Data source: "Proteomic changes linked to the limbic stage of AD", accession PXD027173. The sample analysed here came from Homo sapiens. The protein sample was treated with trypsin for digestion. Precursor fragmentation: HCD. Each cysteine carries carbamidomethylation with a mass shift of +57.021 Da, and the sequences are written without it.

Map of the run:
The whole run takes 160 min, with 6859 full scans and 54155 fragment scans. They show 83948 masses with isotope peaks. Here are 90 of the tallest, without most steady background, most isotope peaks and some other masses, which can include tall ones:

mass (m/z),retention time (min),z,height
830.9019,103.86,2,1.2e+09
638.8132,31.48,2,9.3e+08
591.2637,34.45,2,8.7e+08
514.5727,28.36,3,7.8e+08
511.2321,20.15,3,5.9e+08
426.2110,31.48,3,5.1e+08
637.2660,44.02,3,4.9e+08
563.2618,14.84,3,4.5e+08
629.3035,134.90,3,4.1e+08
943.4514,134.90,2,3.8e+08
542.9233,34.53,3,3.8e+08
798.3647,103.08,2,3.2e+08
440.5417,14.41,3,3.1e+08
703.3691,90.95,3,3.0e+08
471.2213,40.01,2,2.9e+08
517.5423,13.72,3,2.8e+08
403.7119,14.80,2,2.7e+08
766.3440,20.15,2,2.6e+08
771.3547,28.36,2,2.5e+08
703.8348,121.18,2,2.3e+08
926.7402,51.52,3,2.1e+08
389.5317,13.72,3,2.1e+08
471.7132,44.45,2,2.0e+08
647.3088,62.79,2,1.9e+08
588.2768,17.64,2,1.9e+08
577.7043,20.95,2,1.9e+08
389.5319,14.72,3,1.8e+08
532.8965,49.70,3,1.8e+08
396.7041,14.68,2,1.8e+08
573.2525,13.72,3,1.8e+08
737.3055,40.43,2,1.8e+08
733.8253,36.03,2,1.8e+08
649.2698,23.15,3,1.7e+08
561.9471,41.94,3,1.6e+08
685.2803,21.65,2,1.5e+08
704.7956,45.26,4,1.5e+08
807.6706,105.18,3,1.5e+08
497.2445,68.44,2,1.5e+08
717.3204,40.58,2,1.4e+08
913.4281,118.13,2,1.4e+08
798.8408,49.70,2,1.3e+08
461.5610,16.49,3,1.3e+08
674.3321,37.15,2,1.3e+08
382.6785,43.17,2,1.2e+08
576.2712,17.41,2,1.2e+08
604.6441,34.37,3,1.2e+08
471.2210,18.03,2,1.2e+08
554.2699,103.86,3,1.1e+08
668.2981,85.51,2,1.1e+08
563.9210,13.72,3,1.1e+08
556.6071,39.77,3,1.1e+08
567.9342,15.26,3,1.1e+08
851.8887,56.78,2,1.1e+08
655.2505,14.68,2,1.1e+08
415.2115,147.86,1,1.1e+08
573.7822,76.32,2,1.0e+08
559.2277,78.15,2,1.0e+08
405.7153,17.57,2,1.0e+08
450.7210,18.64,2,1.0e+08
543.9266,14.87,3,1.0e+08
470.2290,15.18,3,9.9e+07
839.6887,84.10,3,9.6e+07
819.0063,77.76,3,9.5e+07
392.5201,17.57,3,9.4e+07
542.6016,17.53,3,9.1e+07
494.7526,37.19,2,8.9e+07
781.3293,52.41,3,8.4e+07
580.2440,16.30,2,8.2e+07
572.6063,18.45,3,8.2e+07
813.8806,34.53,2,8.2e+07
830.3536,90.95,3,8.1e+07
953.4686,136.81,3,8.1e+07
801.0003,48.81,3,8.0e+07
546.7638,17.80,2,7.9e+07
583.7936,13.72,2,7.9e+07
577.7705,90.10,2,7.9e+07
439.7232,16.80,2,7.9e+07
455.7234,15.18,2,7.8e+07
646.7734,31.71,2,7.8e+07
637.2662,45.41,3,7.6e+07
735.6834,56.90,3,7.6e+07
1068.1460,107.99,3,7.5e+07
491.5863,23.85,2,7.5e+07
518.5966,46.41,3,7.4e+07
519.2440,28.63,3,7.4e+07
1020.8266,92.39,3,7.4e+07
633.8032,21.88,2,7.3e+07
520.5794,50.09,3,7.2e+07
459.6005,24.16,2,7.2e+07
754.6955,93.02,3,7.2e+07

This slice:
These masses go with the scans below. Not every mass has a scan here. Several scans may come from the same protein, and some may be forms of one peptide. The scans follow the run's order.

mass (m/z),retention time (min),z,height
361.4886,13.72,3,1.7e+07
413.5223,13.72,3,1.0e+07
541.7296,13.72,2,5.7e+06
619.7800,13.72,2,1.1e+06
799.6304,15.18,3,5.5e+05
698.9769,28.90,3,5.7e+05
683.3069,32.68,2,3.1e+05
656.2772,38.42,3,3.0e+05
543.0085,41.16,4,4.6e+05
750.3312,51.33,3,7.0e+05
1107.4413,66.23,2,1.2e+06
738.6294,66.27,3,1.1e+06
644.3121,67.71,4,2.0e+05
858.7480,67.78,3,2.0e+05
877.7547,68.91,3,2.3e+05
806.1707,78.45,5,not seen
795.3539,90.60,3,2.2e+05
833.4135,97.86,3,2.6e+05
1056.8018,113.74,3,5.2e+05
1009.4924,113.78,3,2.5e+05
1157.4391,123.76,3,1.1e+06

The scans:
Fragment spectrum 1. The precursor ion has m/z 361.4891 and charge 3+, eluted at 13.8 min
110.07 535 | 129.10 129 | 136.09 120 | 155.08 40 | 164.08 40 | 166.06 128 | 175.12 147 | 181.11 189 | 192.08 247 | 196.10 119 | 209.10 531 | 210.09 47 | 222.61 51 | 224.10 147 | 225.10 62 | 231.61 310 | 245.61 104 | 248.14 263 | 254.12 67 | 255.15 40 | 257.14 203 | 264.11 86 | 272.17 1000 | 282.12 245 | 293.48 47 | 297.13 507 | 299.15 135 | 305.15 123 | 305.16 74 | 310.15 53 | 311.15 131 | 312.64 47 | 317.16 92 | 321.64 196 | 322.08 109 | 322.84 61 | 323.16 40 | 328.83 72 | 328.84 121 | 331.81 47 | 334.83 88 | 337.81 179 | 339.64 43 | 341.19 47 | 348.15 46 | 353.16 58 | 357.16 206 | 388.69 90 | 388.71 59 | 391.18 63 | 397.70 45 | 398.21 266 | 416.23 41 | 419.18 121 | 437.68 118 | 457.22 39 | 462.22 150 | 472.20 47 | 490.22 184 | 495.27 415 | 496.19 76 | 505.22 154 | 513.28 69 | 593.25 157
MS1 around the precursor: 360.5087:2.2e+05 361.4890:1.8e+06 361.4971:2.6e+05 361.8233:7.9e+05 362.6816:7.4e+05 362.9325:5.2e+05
Ions assigned: y1 +R = 175.12, y2 +P = 272.17, y4 +GS[+79.9663] = 496.19, y5 +P = 593.25, y5++ = 297.13, y8++ +SGH = 437.68, y9+++ +H = 337.81, b2 +AH = 209.10, b4 +SG = 353.16, b5 +H = 490.22, b5++ = 245.61, y2-NH3 = 255.15, y3-H3PO4 = 341.19, y4-H3PO4 = 398.21, y5-H3PO4 = 495.27, y5-H3PO4++ = 248.14, y8-H3PO4++ = 388.69, y9-H3PO4++ = 457.22, b5-H2O = 472.20, b8-H3PO4++ = 357.16, a2 = 181.11, a5 = 462.22, precursor-H3PO4+++ = 328.83, int PG = 155.08, int HS = 225.10, int HSG-H2O = 264.11, int HSG = 282.12, int PGS[+79.9663] = 322.08, int HSGH = 419.18, immonium H = 110.07
Leading candidate: AHSGHPGS[+79.9663]PR 99%
Source protein: Proline-rich transmembrane protein 2 (PRRT2, Q7Z6L0)

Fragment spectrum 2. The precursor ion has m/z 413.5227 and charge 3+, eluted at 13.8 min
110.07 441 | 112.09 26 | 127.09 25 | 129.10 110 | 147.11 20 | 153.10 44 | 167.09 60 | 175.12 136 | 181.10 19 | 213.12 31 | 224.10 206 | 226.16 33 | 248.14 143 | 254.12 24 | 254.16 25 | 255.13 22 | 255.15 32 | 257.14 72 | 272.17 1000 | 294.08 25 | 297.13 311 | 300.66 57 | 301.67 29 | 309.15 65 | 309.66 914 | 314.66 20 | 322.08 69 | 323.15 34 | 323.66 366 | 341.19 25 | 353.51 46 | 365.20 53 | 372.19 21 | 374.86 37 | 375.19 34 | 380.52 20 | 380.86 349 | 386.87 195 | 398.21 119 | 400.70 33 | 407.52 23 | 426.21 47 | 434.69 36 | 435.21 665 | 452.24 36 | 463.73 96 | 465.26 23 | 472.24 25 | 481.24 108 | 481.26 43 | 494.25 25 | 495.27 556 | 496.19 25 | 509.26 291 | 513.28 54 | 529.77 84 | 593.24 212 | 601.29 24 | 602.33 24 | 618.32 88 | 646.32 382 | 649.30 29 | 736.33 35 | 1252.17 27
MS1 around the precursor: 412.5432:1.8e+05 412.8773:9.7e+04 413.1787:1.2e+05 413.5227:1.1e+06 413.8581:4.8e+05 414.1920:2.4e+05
Against scan 1, the neutral mass is about 156.10 Da heavier. The peaks in common include that scan's y1, y2, y4, y5 and y5++. Shifted by that mass, divided by the ion's charge: that scan's b2 to 365.20 (b3 here), b4 to 509.26 (b5 here), b5 to 646.32 (b6 here), b5++ to 323.66 (b6++ here).
Ions assigned: y1 +R = 175.12, y2 +P = 272.17, y4 +GS[+79.9663] = 496.19, y5 +P = 593.24, y5++ = 297.13, b3 +RAH = 365.20, b4 +S = 452.24, b5 +G = 509.26, b5++ = 255.13, b6 +H = 646.32, b6++ = 323.66, b7++ +P = 372.19, b8++ +G = 400.70, y2-H2O = 254.16, y2-NH3 = 255.15, y3-H3PO4 = 341.19, y4-H3PO4 = 398.21, y5-H3PO4 = 495.27, y5-H3PO4++ = 248.14, b4-NH3 = 435.21, b6-H2O++ = 314.66, a5 = 481.26, a6 = 618.32, precursor-H3PO4+++ = 380.86, precursor-H2O+++ = 407.52, int PGS[+79.9663] = 322.08, immonium H = 110.07, immonium R-NH3 = 112.09
Leading candidate: RAHSGHPGS[+79.9663]PR 99%
Source protein: Proline-rich transmembrane protein 2 (PRRT2, Q7Z6L0)

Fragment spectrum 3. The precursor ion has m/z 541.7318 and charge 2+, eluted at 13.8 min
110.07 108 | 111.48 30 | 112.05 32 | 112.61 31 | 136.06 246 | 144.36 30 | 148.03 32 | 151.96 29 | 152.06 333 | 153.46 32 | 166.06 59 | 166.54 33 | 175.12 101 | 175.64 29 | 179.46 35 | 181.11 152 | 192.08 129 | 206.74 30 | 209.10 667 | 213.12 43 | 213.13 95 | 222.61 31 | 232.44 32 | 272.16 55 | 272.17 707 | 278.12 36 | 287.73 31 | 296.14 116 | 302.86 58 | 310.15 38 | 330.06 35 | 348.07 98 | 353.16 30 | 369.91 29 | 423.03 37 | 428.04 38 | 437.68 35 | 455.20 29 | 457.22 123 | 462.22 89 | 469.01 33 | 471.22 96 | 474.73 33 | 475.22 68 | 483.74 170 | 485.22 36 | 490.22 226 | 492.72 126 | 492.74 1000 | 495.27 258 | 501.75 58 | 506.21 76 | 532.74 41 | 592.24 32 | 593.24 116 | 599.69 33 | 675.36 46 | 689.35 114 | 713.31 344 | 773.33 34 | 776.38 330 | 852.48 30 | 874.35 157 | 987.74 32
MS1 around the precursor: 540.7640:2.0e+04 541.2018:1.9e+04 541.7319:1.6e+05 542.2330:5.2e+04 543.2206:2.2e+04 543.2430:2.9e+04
Same neutral mass as scan 1, in a different charge state and at about the same time. Shared peaks include that scan's b2, b4, b5, y1, y2, y5 and y8++.
Ions assigned: y1 +R = 175.12, y2 +P = 272.17, y5 +PGS[+79.9663] = 593.24, y8 +SGH = 874.35, y8++ = 437.68, y9++ +H = 506.21, b2 +AH = 209.10, b3 +S = 296.14, b4 +G = 353.16, b5 +H = 490.22, y5-H3PO4 = 495.27, y7-H3PO4 = 689.35, y8-H3PO4 = 776.38, y9-H3PO4++ = 457.22, b3-H2O = 278.12, b8-H3PO4 = 713.31, a2 = 181.11, a5 = 462.22, precursor-H3PO4++ = 492.74, immonium H = 110.07
Leading candidate: AHSGHPGS[+79.9663]PR 99%
Source protein: Proline-rich transmembrane protein 2 (PRRT2, Q7Z6L0)

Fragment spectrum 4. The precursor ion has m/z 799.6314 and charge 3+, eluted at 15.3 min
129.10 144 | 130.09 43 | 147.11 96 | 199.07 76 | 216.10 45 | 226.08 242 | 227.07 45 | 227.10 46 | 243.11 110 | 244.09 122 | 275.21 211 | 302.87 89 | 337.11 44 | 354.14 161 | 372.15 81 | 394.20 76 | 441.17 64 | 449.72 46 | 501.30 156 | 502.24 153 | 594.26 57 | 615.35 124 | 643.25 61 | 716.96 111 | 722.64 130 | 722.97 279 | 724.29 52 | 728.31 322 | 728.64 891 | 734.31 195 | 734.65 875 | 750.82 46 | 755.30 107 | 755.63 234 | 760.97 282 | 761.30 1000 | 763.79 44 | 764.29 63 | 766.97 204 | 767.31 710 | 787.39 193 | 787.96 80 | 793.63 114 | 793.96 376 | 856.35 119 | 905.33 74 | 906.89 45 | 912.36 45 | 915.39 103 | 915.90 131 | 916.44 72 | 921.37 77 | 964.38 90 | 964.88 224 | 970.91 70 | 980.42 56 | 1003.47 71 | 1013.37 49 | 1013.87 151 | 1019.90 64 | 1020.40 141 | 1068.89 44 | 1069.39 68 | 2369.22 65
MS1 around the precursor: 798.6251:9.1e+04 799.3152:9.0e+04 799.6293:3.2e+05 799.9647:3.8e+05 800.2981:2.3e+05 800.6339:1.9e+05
Ions assigned: y1 +K = 147.11, y2 +K = 275.21, y4 +PE = 501.30, y5 +N = 615.35, y7 +GD = 787.39, y7++ = 394.20, y8 +E = 916.44, y9 +S = 1003.47, y9++ = 502.24, y11++ +S[+79.9663]D = 643.25, y16++ = 905.33, y18++ +SE = 1013.37, b2 +EN = 244.09, b3 +Q = 372.15, y1-H2O = 129.10, y1-NH3 = 130.09, y8-H2O++ = 449.72, y11-H3PO4++ = 594.26, y14-H3PO4++ = 763.79, y16-H3PO4++ = 856.35, y18-H3PO4++ = 964.38, y19-NH3++ = 1068.89, b2-H2O = 226.08, b2-NH3 = 227.07, b3-H2O = 354.14, b4-H2O = 441.17, a2 = 216.10, precursor-H3PO4+++ = 766.97, precursor-H2O+++ = 793.63, precursor-NH3+++ = 793.96, y14-H3PO4++ M+1 = 764.29, y19-NH3++ M+1 = 1069.39
Leading candidate: ENQSEGKGS[+79.9663]DS[+79.9663]DSEGDNPEKK 99%
Source protein: Vacuolar protein sorting-associated protein 4A (VPS4A, Q9UN37)

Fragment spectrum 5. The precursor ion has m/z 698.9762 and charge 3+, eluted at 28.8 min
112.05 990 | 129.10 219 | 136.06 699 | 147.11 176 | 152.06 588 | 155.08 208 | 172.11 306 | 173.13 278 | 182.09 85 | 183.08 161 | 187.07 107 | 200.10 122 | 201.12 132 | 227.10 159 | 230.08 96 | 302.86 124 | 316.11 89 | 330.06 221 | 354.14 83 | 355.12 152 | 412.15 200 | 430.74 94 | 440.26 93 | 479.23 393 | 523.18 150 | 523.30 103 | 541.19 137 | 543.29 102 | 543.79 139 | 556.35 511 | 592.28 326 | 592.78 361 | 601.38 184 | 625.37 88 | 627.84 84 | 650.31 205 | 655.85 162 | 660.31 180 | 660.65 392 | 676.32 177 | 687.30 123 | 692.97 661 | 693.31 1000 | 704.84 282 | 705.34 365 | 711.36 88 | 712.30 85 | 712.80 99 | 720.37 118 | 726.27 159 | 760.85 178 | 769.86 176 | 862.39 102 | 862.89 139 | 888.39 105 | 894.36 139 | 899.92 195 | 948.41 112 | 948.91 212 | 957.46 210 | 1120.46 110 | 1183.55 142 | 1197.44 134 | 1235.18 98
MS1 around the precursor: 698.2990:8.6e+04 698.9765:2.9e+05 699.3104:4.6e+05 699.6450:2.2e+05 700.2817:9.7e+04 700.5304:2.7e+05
Ions assigned: y1 +K = 147.11, y5 = 556.35, y8 +PHS[+79.9663] = 957.46, y8++ = 479.23, y10 +PE = 1183.55, y10++ = 592.28, y12++ +PA = 676.32, y13++ +G = 704.84, y16++ +GEE = 862.39, y18++ +GD = 948.41, b2 +QA = 200.10, y1-H2O = 129.10, y6-H3PO4 = 625.37, y6-H2O = 705.34, y10-H3PO4++ = 543.29, y13-H3PO4++ = 655.85, y14-H3PO4++ = 720.37, b2-H2O = 182.09, b2-NH3 = 183.08, b4-H2O = 354.14, b4-NH3 = 355.12, b5-NH3 = 412.15, b6-NH3 = 541.19, b8-H2O = 726.27, b10-H2O = 894.36, b12-H2O = 1120.46, a2 = 172.11, precursor-H2O+++ = 692.97, precursor-NH3+++ = 693.31, int GP = 155.08, int GE = 187.07, int PE = 227.10, int GDG = 230.08, int GEE = 316.11, y10++ M+1 = 592.78, y16++ M+1 = 862.89, y18++ M+1 = 948.91
Leading candidate: QAGDGEEGPAPEPHS[+79.9663]PPSKK 99%
Source protein: Proline-rich transmembrane protein 2 (PRRT2, Q7Z6L0)

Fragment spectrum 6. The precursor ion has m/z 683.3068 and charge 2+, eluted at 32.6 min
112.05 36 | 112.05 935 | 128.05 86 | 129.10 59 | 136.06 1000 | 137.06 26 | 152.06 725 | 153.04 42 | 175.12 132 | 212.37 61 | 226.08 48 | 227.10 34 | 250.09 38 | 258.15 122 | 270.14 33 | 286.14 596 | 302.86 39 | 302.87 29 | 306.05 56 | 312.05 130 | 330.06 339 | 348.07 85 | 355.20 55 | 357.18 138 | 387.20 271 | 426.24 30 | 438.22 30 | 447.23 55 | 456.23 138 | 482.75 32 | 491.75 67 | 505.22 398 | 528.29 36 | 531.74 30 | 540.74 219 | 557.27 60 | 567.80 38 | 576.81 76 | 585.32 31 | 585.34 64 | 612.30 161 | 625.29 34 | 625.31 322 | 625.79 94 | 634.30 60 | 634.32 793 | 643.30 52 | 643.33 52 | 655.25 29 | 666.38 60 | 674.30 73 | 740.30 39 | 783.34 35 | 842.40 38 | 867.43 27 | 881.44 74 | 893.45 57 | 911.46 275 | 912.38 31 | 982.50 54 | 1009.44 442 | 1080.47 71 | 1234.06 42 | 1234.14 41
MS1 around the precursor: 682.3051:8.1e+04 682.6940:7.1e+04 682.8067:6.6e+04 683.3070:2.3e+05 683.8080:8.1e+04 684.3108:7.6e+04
Ions assigned: y1 +R = 175.12, y3 +PD = 387.20, y5 +TS[+79.9663] = 655.25, y6 +K = 783.34, y7 +E = 912.38, y8 +P = 1009.44, y8++ = 505.22, y9 +A = 1080.47, y9++ = 540.74, y11++ +GL = 625.79, b3 +DGL = 286.14, b4 +A = 357.18, y5-H3PO4 = 557.27, y8-H3PO4 = 911.46, y8-H3PO4++ = 456.23, y9-H3PO4 = 982.50, y9-H3PO4++ = 491.75, y9-H2O++ = 531.74, y11-H3PO4++ = 576.81, b9-H3PO4 = 881.44, a3 = 258.15, precursor-H3PO4++ = 634.32, precursor-H2O++ = 674.30, int PE = 227.10, int PEK = 355.20, int APEK = 426.24
Leading candidate: DGLAPEKTS[+79.9663]PDR 80%; DGLAPEKT[+79.9663]SPDR 15%
Positional isomers that this scan does not fully resolve.
Source protein: Arginine/serine-rich coiled-coil protein 2 (RSRC2, Q7L4I2)

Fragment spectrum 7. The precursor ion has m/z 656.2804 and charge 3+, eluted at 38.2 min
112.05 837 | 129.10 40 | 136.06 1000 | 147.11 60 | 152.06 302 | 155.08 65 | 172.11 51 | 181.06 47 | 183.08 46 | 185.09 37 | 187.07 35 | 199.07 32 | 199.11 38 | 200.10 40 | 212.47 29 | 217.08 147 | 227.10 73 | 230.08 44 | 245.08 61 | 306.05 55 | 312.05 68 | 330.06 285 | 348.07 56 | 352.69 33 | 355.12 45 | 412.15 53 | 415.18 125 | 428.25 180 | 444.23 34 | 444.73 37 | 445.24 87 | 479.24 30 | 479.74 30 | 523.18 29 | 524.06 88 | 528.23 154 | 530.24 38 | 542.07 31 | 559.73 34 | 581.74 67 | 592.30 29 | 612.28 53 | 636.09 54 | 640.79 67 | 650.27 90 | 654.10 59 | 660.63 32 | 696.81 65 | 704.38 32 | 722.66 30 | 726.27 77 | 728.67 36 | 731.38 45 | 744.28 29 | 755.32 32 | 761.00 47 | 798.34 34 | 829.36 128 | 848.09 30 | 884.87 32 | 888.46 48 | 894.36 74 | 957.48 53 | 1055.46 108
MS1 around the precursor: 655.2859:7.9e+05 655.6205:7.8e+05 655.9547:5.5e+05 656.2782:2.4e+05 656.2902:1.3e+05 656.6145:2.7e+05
Relative to scan 5, this peptide measures about 128.09 Da lighter. The peaks in common include scan 5's b2 and y1. Shifted by that mass, divided by the ion's charge: that scan's y5 to 428.25 (y4 here), y8 to 829.36 (y7 here), y8++ to 415.18 (y7++ here), y10 to 1055.46 (y9 here), y10++ to 528.23 (y9++ here).
Ions assigned: y1 +K = 147.11, y4 +PPS = 428.25, y7 +PHS[+79.9663] = 829.36, y7++ = 415.18, y9 +PE = 1055.46, y9++ = 528.23, y11++ +PA = 612.28, y12++ +G = 640.79, y15++ +GEE = 798.34, b2 +QA = 200.10, b8 = 744.28, y1-H2O = 129.10, y7-H3PO4 = 731.38, y9-H3PO4 = 957.48, y9-H3PO4++ = 479.24, b2-NH3 = 183.08, b4-NH3 = 355.12, b5-NH3 = 412.15, b8-H2O = 726.27, b10-H2O = 894.36, a2 = 172.11, precursor-H2O+++ = 650.27, int GDG = 230.08, y9-H3PO4++ M+1 = 479.74
Leading candidate: QAGDGEEGPAPEPHS[+79.9663]PPSK 90%
Source protein: Proline-rich transmembrane protein 2 (PRRT2, Q7Z6L0)

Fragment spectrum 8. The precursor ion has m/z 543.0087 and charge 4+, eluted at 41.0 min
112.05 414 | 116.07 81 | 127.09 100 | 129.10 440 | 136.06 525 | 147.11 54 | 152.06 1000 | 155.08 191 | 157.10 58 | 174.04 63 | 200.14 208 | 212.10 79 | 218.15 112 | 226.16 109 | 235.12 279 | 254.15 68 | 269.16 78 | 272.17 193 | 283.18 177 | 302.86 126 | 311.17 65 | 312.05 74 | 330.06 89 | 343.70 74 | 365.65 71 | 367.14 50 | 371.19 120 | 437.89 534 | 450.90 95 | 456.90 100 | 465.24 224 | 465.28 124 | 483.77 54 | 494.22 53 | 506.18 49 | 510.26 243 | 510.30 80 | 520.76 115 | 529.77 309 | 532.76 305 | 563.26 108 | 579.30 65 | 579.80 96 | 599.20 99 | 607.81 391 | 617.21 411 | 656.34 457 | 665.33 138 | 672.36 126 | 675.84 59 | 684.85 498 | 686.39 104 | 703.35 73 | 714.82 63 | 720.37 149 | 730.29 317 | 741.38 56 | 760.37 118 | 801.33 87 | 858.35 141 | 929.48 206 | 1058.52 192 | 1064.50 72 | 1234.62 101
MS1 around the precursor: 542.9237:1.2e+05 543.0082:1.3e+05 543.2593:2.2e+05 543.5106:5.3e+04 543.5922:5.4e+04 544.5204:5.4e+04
Ions assigned: y2 +PR = 272.17, y6 = 686.39, y6++ = 343.70, y9 +GGE = 929.48, y9++ = 465.24, y10 +E = 1058.52, y10++ = 529.77, y11++ +V = 579.30, y12++ +G = 607.81, y13++ +P = 656.34, y13+++ = 437.89, y14++ +G = 684.85, y14+++ = 456.90, y15++ +A = 720.37, b2 +HP = 235.12, b5 +S[+79.9663]SQ = 617.21, b6 +L = 730.29, b6++ = 365.65, b7 +A = 801.33, b8 +G = 858.35, y10-H2O++ = 520.76, y14-H2O++ = 675.84, b5-H2O = 599.20, b7-H3PO4 = 703.35, b8-H3PO4 = 760.37, int GP-CO = 127.09, int GV-CO = 129.10, int GP = 155.08, int GV = 157.10, int GPG = 212.10, int KP = 226.16, int PGV = 254.15, int GPGV = 311.17
Leading candidate: HPS[+79.9663]SQLAGPGVEGGEGTQKPR 80%; HPSS[+79.9663]QLAGPGVEGGEGTQKPR 15%
Positional isomers that this scan does not fully resolve.
Source protein: Proline-rich transmembrane protein 2 (PRRT2, Q7Z6L0)

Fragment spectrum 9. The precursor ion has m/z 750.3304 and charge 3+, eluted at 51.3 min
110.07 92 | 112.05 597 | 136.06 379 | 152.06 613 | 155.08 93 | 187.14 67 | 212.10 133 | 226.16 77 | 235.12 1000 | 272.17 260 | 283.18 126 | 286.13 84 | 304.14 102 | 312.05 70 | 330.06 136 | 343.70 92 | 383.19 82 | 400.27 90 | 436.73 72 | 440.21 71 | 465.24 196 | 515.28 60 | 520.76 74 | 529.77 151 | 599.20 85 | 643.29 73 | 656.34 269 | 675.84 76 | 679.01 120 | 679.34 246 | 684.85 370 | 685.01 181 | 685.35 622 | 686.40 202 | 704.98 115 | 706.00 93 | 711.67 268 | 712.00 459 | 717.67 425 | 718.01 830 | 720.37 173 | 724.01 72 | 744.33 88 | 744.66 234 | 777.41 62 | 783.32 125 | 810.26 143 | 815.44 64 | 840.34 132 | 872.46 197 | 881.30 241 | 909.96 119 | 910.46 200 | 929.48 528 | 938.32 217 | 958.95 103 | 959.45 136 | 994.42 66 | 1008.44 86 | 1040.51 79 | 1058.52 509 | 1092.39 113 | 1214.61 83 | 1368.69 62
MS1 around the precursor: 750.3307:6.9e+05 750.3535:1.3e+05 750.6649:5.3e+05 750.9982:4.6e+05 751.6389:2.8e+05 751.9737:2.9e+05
Ions assigned: y2 +PR = 272.17, y3 +K = 400.27, y6 +GTQ = 686.40, y6++ = 343.70, y7 +E = 815.44, y8 +G = 872.46, y8++ = 436.73, y9 +G = 929.48, y9++ = 465.24, y10 +E = 1058.52, y10++ = 529.77, y12 +GV = 1214.61, y13++ +P = 656.34, y14 +G = 1368.69, y14++ = 684.85, y15++ +A = 720.37, b2 +HP = 235.12, b6 = 810.26, b7 +A = 881.30, b8 +G = 938.32, b10 +PG = 1092.39, y10-H2O = 1040.51, y10-H2O++ = 520.76, y14-H2O++ = 675.84, y19-H3PO4++ = 958.95, b3-H3PO4 = 304.14, b5-H3PO4 = 599.20, b7-H3PO4 = 783.32, b8-H3PO4 = 840.34, b10-H3PO4 = 994.42, precursor-H3PO4+++ = 717.67, precursor-H2O+++ = 744.33, precursor-NH3+++ = 744.66, int GP = 155.08, int GPG = 212.10, int KP = 226.16, int PGVE = 383.19, int PGVEG = 440.21, immonium H = 110.07, precursor-H3PO4+++ M+1 = 718.01, y19-H3PO4++ M+1 = 959.45
Leading candidate: HPS[+79.9663]S[+79.9663]QLAGPGVEGGEGTQKPR 99%
Source protein: Proline-rich transmembrane protein 2 (PRRT2, Q7Z6L0)

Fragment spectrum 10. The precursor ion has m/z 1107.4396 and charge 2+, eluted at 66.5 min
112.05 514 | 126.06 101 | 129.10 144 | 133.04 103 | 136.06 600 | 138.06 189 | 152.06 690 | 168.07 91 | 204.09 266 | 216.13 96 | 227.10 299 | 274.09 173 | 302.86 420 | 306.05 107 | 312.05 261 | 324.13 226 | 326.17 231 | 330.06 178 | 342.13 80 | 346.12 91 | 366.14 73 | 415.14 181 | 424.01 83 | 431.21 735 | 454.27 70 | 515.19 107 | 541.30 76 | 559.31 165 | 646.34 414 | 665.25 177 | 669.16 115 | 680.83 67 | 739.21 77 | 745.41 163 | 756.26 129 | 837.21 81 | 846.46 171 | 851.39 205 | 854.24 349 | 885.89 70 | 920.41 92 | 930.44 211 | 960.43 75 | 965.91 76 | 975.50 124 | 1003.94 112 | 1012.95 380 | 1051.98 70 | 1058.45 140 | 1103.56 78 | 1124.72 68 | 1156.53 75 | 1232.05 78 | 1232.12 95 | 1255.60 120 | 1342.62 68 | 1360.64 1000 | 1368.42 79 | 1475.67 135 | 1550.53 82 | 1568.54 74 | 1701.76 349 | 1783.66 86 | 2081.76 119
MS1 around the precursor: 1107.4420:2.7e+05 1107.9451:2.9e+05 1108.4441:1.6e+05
Ions assigned: y4 = 431.21, y5 +K = 559.31, y6 +S = 646.34, y7 +V = 745.41, y8 +T = 846.46, y9 +E = 975.50, y10 +Q = 1103.56, y12 +PC = 1360.64, y12++ = 680.83, y13 +D = 1475.67, y15 +PE = 1701.76, y15++ = 851.39, b3 +ANC = 346.12, b6 +S[+79.9663]PE = 739.21, b7 +D = 854.24, b11 = 1368.42, b13 +TV = 1568.54, b15 +SK = 1783.66, y5-H2O = 541.30, y12-H2O = 1342.62, y16-H3PO4++ = 885.89, y17-H3PO4++ = 965.91, b4-H3PO4 = 415.14, b7-H3PO4 = 756.26, b7-NH3 = 837.21, b13-H2O = 1550.53, precursor-H3PO4++ = 1058.45, int SK = 216.13, int PE = 227.10, int PEV = 326.17, int PED = 342.13, int KPEV = 454.27, int PCQE = 515.19, immonium C(cam) = 133.04
Leading candidate: ANCS[+79.9663]PEDPCQETVSKPEVS 99%
Source protein: Proline-rich transmembrane protein 2 (PRRT2, Q7Z6L0)

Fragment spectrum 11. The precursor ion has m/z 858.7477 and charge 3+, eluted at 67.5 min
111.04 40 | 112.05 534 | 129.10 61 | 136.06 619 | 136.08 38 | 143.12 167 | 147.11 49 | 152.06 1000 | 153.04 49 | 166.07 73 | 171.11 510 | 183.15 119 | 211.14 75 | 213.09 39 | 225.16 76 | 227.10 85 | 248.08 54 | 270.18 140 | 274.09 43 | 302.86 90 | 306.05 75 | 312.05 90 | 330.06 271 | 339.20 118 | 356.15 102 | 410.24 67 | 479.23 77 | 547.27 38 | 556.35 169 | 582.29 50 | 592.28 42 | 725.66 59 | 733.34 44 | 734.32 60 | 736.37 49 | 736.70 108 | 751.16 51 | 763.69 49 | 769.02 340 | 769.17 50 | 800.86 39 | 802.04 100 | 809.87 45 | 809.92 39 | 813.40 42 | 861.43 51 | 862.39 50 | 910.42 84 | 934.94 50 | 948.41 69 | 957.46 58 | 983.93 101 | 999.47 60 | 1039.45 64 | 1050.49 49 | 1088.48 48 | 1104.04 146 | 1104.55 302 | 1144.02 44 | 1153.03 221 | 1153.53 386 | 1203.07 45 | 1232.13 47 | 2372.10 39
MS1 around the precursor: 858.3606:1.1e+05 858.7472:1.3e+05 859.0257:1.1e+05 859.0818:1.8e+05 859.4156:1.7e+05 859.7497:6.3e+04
Relative to scan 5, this peptide measures about 479.31 Da heavier. Shared peaks include scan 5's y1, y5, y8, y8++, y10++, y16++ and y18++.
Ions assigned: y1 +K = 147.11, y5 = 556.35, y8 +PHS[+79.9663] = 957.46, y8++ = 479.23, y10++ +PE = 592.28, y16++ = 862.39, y18++ +GD = 948.41, y19++ +A = 983.93, y22++ +PLQ = 1153.03, y22+++ = 769.02, y23+++ +V = 802.04, b2 +AV = 171.11, b3 +V = 270.18, y1-H2O = 129.10, y16-H3PO4++ = 813.40, y19-H3PO4++ = 934.94, y20-NH3++ = 1039.45, y22-H3PO4++ = 1104.04, y22-H2O++ = 1144.02, a2 = 143.12, int PLQ = 339.20, int PLQA = 410.24, int PLQAGD = 582.29, y22-H3PO4++ M+1 = 1104.55, y22++ M+1 = 1153.53
Leading candidate: AVVPLQAGDGEEGPAPEPHS[+79.9663]PPSKK 90%
Source protein: Proline-rich transmembrane protein 2 (PRRT2, Q7Z6L0)

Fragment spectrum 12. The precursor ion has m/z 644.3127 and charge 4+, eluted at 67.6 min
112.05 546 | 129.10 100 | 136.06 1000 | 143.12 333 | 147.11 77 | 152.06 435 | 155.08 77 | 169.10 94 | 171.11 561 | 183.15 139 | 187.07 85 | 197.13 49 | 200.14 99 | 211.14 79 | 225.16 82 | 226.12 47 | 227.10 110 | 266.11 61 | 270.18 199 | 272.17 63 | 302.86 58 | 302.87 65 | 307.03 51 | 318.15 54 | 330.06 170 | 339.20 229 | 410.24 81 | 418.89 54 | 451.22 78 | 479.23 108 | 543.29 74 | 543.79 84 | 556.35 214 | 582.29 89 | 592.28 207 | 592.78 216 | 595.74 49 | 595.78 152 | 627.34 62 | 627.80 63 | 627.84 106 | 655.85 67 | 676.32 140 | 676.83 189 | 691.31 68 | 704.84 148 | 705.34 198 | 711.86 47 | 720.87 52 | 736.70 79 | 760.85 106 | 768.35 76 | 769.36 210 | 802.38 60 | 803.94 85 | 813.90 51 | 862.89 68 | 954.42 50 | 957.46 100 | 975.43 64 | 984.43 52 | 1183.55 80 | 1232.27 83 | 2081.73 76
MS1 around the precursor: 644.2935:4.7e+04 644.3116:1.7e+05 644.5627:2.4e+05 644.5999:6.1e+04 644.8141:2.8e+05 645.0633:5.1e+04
The same neutral mass as scan 11, at another charge and at about the same time. The peaks in common include scan 11's b2, b3, y1, y5, y8, y8++ and y10++.
Ions assigned: y1 +K = 147.11, y5 = 556.35, y8 +PHS[+79.9663] = 957.46, y8++ = 479.23, y10 +PE = 1183.55, y10++ = 592.28, y11++ +A = 627.80, y12++ +P = 676.32, y12+++ = 451.22, y13++ +G = 704.84, y14++ +E = 769.36, b2 +AV = 171.11, b3 +V = 270.18, y1-H2O = 129.10, y6-H2O = 705.34, y10-H3PO4++ = 543.29, y12-H3PO4++ = 627.34, y13-H3PO4++ = 655.85, y19-NH3++ = 975.43, a2 = 143.12, int GPA = 226.12, int PLQ = 339.20, int PLQA = 410.24, int PLQAGD = 582.29, y10-H3PO4++ M+1 = 543.79, y10++ M+1 = 592.78, y12++ M+1 = 676.83
Leading candidate: AVVPLQAGDGEEGPAPEPHS[+79.9663]PPSKK 90%
Source protein: Proline-rich transmembrane protein 2 (PRRT2, Q7Z6L0)

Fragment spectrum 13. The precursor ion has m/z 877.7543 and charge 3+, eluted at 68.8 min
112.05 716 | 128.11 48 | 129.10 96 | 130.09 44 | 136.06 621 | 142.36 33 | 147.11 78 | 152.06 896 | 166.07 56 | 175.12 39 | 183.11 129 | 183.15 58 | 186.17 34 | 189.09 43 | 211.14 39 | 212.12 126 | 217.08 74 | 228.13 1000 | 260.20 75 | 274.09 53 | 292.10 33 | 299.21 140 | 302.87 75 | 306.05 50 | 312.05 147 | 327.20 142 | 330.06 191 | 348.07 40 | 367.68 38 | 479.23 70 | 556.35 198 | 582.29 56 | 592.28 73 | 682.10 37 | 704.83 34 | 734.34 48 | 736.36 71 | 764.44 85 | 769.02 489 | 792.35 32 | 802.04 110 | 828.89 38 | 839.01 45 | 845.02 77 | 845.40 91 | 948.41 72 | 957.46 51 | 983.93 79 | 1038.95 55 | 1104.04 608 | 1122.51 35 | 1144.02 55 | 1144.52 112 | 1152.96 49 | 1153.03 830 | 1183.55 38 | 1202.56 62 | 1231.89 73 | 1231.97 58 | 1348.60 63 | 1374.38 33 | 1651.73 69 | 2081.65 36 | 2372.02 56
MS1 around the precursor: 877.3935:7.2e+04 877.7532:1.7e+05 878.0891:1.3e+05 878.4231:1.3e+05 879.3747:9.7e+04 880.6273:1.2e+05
Relative to scan 12, this peptide measures about 57.02 Da heavier. Recurring here: that scan's y1, y5, y8, y8++, y10, y10++ and y13++. Shifted by that mass: that scan's b2 to 228.13 (b3 here), b3 to 327.20 (b4 here).
Ions assigned: y1 +K = 147.11, y5 = 556.35, y8 +PHS[+79.9663] = 957.46, y8++ = 479.23, y10 +PE = 1183.55, y10++ = 592.28, y13++ +GPA = 704.83, y18++ = 948.41, y19++ +A = 983.93, y22++ +PLQ = 1153.03, y23++ +V = 1202.56, y23+++ = 802.04, b3 +GAV = 228.13, b4 +V = 327.20, y1-H2O = 129.10, y1-NH3 = 130.09, y20-H2O++ = 1038.95, y22-H3PO4++ = 1104.04, y22-H2O++ = 1144.02, y22-NH3++ = 1144.52, a4 = 299.21, int PLQAGD = 582.29
Leading candidate: GAVVPLQAGDGEEGPAPEPHS[+79.9663]PPSKK 90%
Source protein: Proline-rich transmembrane protein 2 (PRRT2, Q7Z6L0)

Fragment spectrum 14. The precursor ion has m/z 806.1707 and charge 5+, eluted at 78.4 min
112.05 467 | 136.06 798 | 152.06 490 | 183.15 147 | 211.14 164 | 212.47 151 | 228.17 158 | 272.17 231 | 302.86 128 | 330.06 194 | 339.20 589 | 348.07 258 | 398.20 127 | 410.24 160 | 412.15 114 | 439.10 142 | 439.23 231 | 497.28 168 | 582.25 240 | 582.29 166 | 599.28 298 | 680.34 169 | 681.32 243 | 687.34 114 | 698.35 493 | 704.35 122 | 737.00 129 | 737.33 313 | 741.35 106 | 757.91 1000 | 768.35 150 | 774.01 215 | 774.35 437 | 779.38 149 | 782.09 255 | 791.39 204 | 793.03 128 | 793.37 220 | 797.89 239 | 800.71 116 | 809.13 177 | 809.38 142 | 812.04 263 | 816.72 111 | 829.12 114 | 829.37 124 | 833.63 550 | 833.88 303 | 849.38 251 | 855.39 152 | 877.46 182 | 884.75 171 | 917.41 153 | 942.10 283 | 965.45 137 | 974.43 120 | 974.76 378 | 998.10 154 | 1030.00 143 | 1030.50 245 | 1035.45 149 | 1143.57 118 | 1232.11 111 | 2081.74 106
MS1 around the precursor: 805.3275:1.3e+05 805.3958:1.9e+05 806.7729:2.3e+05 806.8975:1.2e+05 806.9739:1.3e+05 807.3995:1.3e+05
Ions assigned: y2 +PR = 272.17, y5 +GAP = 497.28, b6 = 599.28, b7 +V = 698.35, b4-NH3 = 412.15, b6-NH3 = 582.25, b7-H2O = 680.34, b7-NH3 = 681.32
Leading candidate: QENGAVVPLQAGDGEEGPAPEPHS[+79.9663]PPSKKS[+79.9663]PPANGAPPR 45%; QENGAVVPLQAGDGEEGPAPEPHSPPS[+79.9663]KKS[+79.9663]PPANGAPPR 5%; QENGAVVPLQAGDGEEGPAPEPHS[+79.9663]PPS[+79.9663]KKSPPANGAPPR 5%
Positional isomers that this scan does not fully resolve.
Source protein: Proline-rich transmembrane protein 2 (PRRT2, Q7Z6L0), if the peptide is right

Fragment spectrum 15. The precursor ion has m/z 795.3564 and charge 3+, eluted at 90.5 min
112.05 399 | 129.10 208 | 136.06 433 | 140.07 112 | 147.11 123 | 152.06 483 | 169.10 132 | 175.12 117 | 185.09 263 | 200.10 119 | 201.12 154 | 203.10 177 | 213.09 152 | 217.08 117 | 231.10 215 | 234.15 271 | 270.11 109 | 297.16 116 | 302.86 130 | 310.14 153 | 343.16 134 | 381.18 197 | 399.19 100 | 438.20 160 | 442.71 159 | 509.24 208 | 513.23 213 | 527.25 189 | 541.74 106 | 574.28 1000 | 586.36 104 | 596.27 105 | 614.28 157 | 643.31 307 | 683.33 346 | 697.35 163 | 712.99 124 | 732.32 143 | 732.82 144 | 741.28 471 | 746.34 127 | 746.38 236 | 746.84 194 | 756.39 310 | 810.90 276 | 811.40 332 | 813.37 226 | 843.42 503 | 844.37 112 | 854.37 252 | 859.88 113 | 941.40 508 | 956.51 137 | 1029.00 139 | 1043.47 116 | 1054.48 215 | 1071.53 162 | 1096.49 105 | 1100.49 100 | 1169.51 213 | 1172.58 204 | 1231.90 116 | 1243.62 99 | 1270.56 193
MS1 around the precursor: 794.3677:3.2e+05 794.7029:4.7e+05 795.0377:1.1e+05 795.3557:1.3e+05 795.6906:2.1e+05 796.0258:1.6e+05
Ions assigned: y1 +K = 147.11, y2 +S = 234.15, y6 = 574.28, y7 +S[+79.9663] = 741.28, y8 +L = 854.37, y9 +S = 941.40, y10 +L = 1054.48, y11 +D = 1169.51, y12 +T = 1270.56, b2 +ET = 231.10, b4 +PA = 399.19, b6 +GA = 527.25, b7 +S = 614.28, b9 +ET = 844.37, b11 +AQ = 1043.47, y1-H2O = 129.10, y7-H3PO4 = 643.31, y8-H3PO4 = 756.39, y9-H3PO4 = 843.42, y10-H3PO4 = 956.51, y11-H3PO4 = 1071.53, y12-H3PO4 = 1172.58, y13-H3PO4 = 1243.62, b2-H2O = 213.09, b3-H2O = 310.14, b4-H2O = 381.18, b5-H2O = 438.20, b6-H2O = 509.24, b7-H2O = 596.27, b12-H2O = 1096.49, a2 = 203.10, int PA = 169.10, int AQ = 200.10, int LS = 201.12, int SE = 217.08, int PAGA = 297.16, int PAGASE = 513.23
Leading candidate: ETPAGASETAQATDLSLS[+79.9663]PGGESK 99%
Source protein: Proline-rich transmembrane protein 2 (PRRT2, Q7Z6L0)

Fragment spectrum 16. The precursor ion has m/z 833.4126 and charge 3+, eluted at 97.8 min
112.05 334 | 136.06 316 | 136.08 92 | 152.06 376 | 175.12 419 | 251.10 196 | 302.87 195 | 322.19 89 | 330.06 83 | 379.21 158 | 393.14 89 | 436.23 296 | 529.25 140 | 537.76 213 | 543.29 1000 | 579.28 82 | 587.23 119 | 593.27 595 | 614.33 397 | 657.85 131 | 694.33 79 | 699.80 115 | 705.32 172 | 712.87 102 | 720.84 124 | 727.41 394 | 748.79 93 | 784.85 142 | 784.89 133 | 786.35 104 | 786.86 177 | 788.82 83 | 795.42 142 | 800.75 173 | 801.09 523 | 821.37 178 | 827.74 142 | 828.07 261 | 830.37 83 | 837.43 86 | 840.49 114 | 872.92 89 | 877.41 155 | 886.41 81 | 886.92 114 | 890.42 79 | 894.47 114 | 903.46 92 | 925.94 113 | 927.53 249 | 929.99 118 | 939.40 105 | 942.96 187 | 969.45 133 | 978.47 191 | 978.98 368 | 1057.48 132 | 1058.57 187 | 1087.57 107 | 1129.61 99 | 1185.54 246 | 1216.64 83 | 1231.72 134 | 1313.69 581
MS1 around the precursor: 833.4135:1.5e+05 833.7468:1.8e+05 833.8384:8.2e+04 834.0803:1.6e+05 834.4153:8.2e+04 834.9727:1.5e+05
Ions assigned: y1 +R = 175.12, y5 = 543.29, y6 +A = 614.33, y7 +L = 727.41, y8 +L = 840.49, y9 +S = 927.53, y10 +M = 1058.57, y11 +A = 1129.61, y12 +S = 1216.64, y13 +P = 1313.69, b6 = 694.33, b9 +PEH = 1057.48, b9++ = 529.25, b10 +Q = 1185.54, b10++ = 593.27, b13++ +PSA = 720.84, b14++ +M = 786.35, b16++ +SL = 886.41, b17++ +L = 942.96, b18++ +A = 978.47, b10-H3PO4 = 1087.57, b16-H3PO4++ = 837.43, b16-H2O++ = 877.41, precursor-H3PO4+++ = 800.75, precursor-NH3+++ = 827.74, b14++ M+1 = 786.86, precursor-NH3+++ M+1 = 828.07, b16++ M+1 = 886.92, b18++ M+1 = 978.98
Leading candidate: SAIVRS[+79.9663]PEHQPSAMSLLAPPSSR 60%; S[+79.9663]AIVRSPEHQPSAMSLLAPPSSR 35%
Positional isomers that this scan does not fully resolve.
Source protein: Citron Rho-interacting kinase (CIT, O14578)

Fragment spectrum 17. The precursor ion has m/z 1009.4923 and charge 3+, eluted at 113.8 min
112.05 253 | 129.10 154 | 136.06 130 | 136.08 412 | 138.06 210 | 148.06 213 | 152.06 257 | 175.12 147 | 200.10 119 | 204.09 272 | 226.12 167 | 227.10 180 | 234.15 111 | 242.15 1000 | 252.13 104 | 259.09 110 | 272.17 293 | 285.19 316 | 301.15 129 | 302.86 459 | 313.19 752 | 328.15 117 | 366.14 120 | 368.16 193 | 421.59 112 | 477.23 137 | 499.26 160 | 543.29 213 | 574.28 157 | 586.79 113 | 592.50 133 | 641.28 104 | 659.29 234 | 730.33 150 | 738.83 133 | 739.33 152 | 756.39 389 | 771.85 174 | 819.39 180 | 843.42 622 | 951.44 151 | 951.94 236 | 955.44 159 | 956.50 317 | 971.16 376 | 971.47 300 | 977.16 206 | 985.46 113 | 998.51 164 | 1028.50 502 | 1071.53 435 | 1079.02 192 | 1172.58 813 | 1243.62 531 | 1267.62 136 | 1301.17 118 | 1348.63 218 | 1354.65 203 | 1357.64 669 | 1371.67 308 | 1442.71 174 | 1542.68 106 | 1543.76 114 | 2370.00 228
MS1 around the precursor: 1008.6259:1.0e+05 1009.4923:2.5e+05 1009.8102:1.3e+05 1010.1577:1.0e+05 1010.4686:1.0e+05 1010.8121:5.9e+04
Ions assigned: y2 +SK = 234.15, y5 +GGE = 477.23, y6 +P = 574.28, y8 +LS[-18.0106] = 756.39, y9 +S = 843.42, y10 +L = 956.50, y11 +D = 1071.53, y12 +T = 1172.58, y12++ = 586.79, y13 +A = 1243.62, y14 +Q = 1371.67, y15 +A = 1442.71, y16 +T = 1543.76, y22++ = 1028.50, y23++ +T = 1079.02, y28++ = 1357.64, b3 +AGL = 242.15, b4 +A = 313.19, b10 = 971.47, b14 = 1267.62, b15 +S = 1354.65, y1-H2O = 129.10, y28-H2O++ = 1348.63, a4 = 285.19, int AQ = 200.10, int PAG = 226.12, int PE = 227.10, int TAQ = 301.15, int PET = 328.15, int PETTET = 659.29
Leading candidate: AGLAPETTETPAGASETAQATDLSLS[-18.0106]PGGESK 85%
Source protein: Proline-rich transmembrane protein 2 (PRRT2, Q7Z6L0)

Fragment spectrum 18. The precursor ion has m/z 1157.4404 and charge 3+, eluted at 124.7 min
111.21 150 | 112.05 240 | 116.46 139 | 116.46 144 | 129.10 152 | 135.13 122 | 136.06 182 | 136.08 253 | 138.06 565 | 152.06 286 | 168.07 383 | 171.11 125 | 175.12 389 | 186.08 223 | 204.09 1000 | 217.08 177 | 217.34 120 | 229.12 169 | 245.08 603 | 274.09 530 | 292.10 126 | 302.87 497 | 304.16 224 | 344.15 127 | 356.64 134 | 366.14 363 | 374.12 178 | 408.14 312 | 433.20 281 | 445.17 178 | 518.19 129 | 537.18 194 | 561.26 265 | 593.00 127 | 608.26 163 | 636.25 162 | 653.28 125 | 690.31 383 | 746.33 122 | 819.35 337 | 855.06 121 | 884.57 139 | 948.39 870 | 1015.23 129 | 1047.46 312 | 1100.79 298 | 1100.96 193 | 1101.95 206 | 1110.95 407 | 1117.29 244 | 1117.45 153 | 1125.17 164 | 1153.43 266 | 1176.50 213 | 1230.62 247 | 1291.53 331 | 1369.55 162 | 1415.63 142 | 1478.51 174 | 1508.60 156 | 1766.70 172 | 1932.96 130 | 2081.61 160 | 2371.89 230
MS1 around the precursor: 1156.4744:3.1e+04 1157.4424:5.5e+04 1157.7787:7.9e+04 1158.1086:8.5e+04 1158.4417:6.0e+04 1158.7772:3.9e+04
Ions assigned: y1 +R = 175.12, y2 +E = 304.16, y3 +E = 433.20, y4 +Q = 561.26, y5 +E = 690.31, y6 +E = 819.35, y7 +E = 948.39, y8 +V = 1047.46, y9 +E = 1176.50, y10 +D = 1291.53, b3 +YED = 408.14, b4 +E = 537.18, b5 +V = 636.25, b10-H2O = 1153.43, a5 = 608.26, int DEV = 344.15, int EDE = 374.12, immonium Y = 136.08
Leading candidate: YEDEVFGDSEPELDEES[+79.9663]EDEVEEEQEER 65%; YEDEVFGDS[+79.9663]EPELDEESEDEVEEEQEER 25%
Positional isomers that this scan does not fully resolve.
Source protein: Ras GTPase-activating protein-binding protein 2 (G3BP2, Q9UN86)

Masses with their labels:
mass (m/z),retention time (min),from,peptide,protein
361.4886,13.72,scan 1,AHSGHPGS[+79.9663]PR,PRRT2
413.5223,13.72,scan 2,RAHSGHPGS[+79.9663]PR,PRRT2
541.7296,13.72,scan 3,AHSGHPGS[+79.9663]PR,PRRT2
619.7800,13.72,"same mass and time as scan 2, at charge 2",RAHSGHPGS[+79.9663]PR,PRRT2
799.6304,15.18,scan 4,ENQSEGKGS[+79.9663]DS[+79.9663]DSEGDNPEKK,VPS4A
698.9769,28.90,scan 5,QAGDGEEGPAPEPHS[+79.9663]PPSKK,PRRT2
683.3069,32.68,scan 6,DGLAPEKTS[+79.9663]PDR (site uncertain),RSRC2
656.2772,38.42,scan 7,QAGDGEEGPAPEPHS[+79.9663]PPSK,PRRT2
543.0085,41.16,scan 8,HPS[+79.9663]SQLAGPGVEGGEGTQKPR (site uncertain),PRRT2
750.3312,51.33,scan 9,HPS[+79.9663]S[+79.9663]QLAGPGVEGGEGTQKPR,PRRT2
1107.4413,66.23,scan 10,ANCS[+79.9663]PEDPCQETVSKPEVS,PRRT2
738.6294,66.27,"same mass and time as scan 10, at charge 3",ANCS[+79.9663]PEDPCQETVSKPEVS,PRRT2
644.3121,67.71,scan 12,AVVPLQAGDGEEGPAPEPHS[+79.9663]PPSKK,PRRT2
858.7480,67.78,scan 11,AVVPLQAGDGEEGPAPEPHS[+79.9663]PPSKK,PRRT2
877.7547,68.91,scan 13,GAVVPLQAGDGEEGPAPEPHS[+79.9663]PPSKK,PRRT2
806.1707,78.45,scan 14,QENGAVVPLQAGDGEEGPAPEPHS[+79.9663]PPSKKS[+79.9663]PPANGAPPR (only a guess),"PRRT2, if the peptide is right"
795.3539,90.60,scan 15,ETPAGASETAQATDLSLS[+79.9663]PGGESK,PRRT2
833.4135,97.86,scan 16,SAIVRS[+79.9663]PEHQPSAMSLLAPPSSR (site uncertain),CIT
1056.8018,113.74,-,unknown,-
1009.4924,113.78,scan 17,AGLAPETTETPAGASETAQATDLSLS[-18.0106]PGGESK,PRRT2
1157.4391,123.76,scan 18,YEDEVFGDSEPELDEES[+79.9663]EDEVEEEQEER (site uncertain),G3BP2

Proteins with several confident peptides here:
- Scans 1, 2, 3, 5, 7, 8, 9, 10, 11, 12, 13, 15 and 17: 10 peptides of Proline-rich transmembrane protein 2 (PRRT2, Q7Z6L0). These scans cover residues 65-115, 182-207, 230-240 and 246-266 of its 340 residues. Scan 14 may belong here too.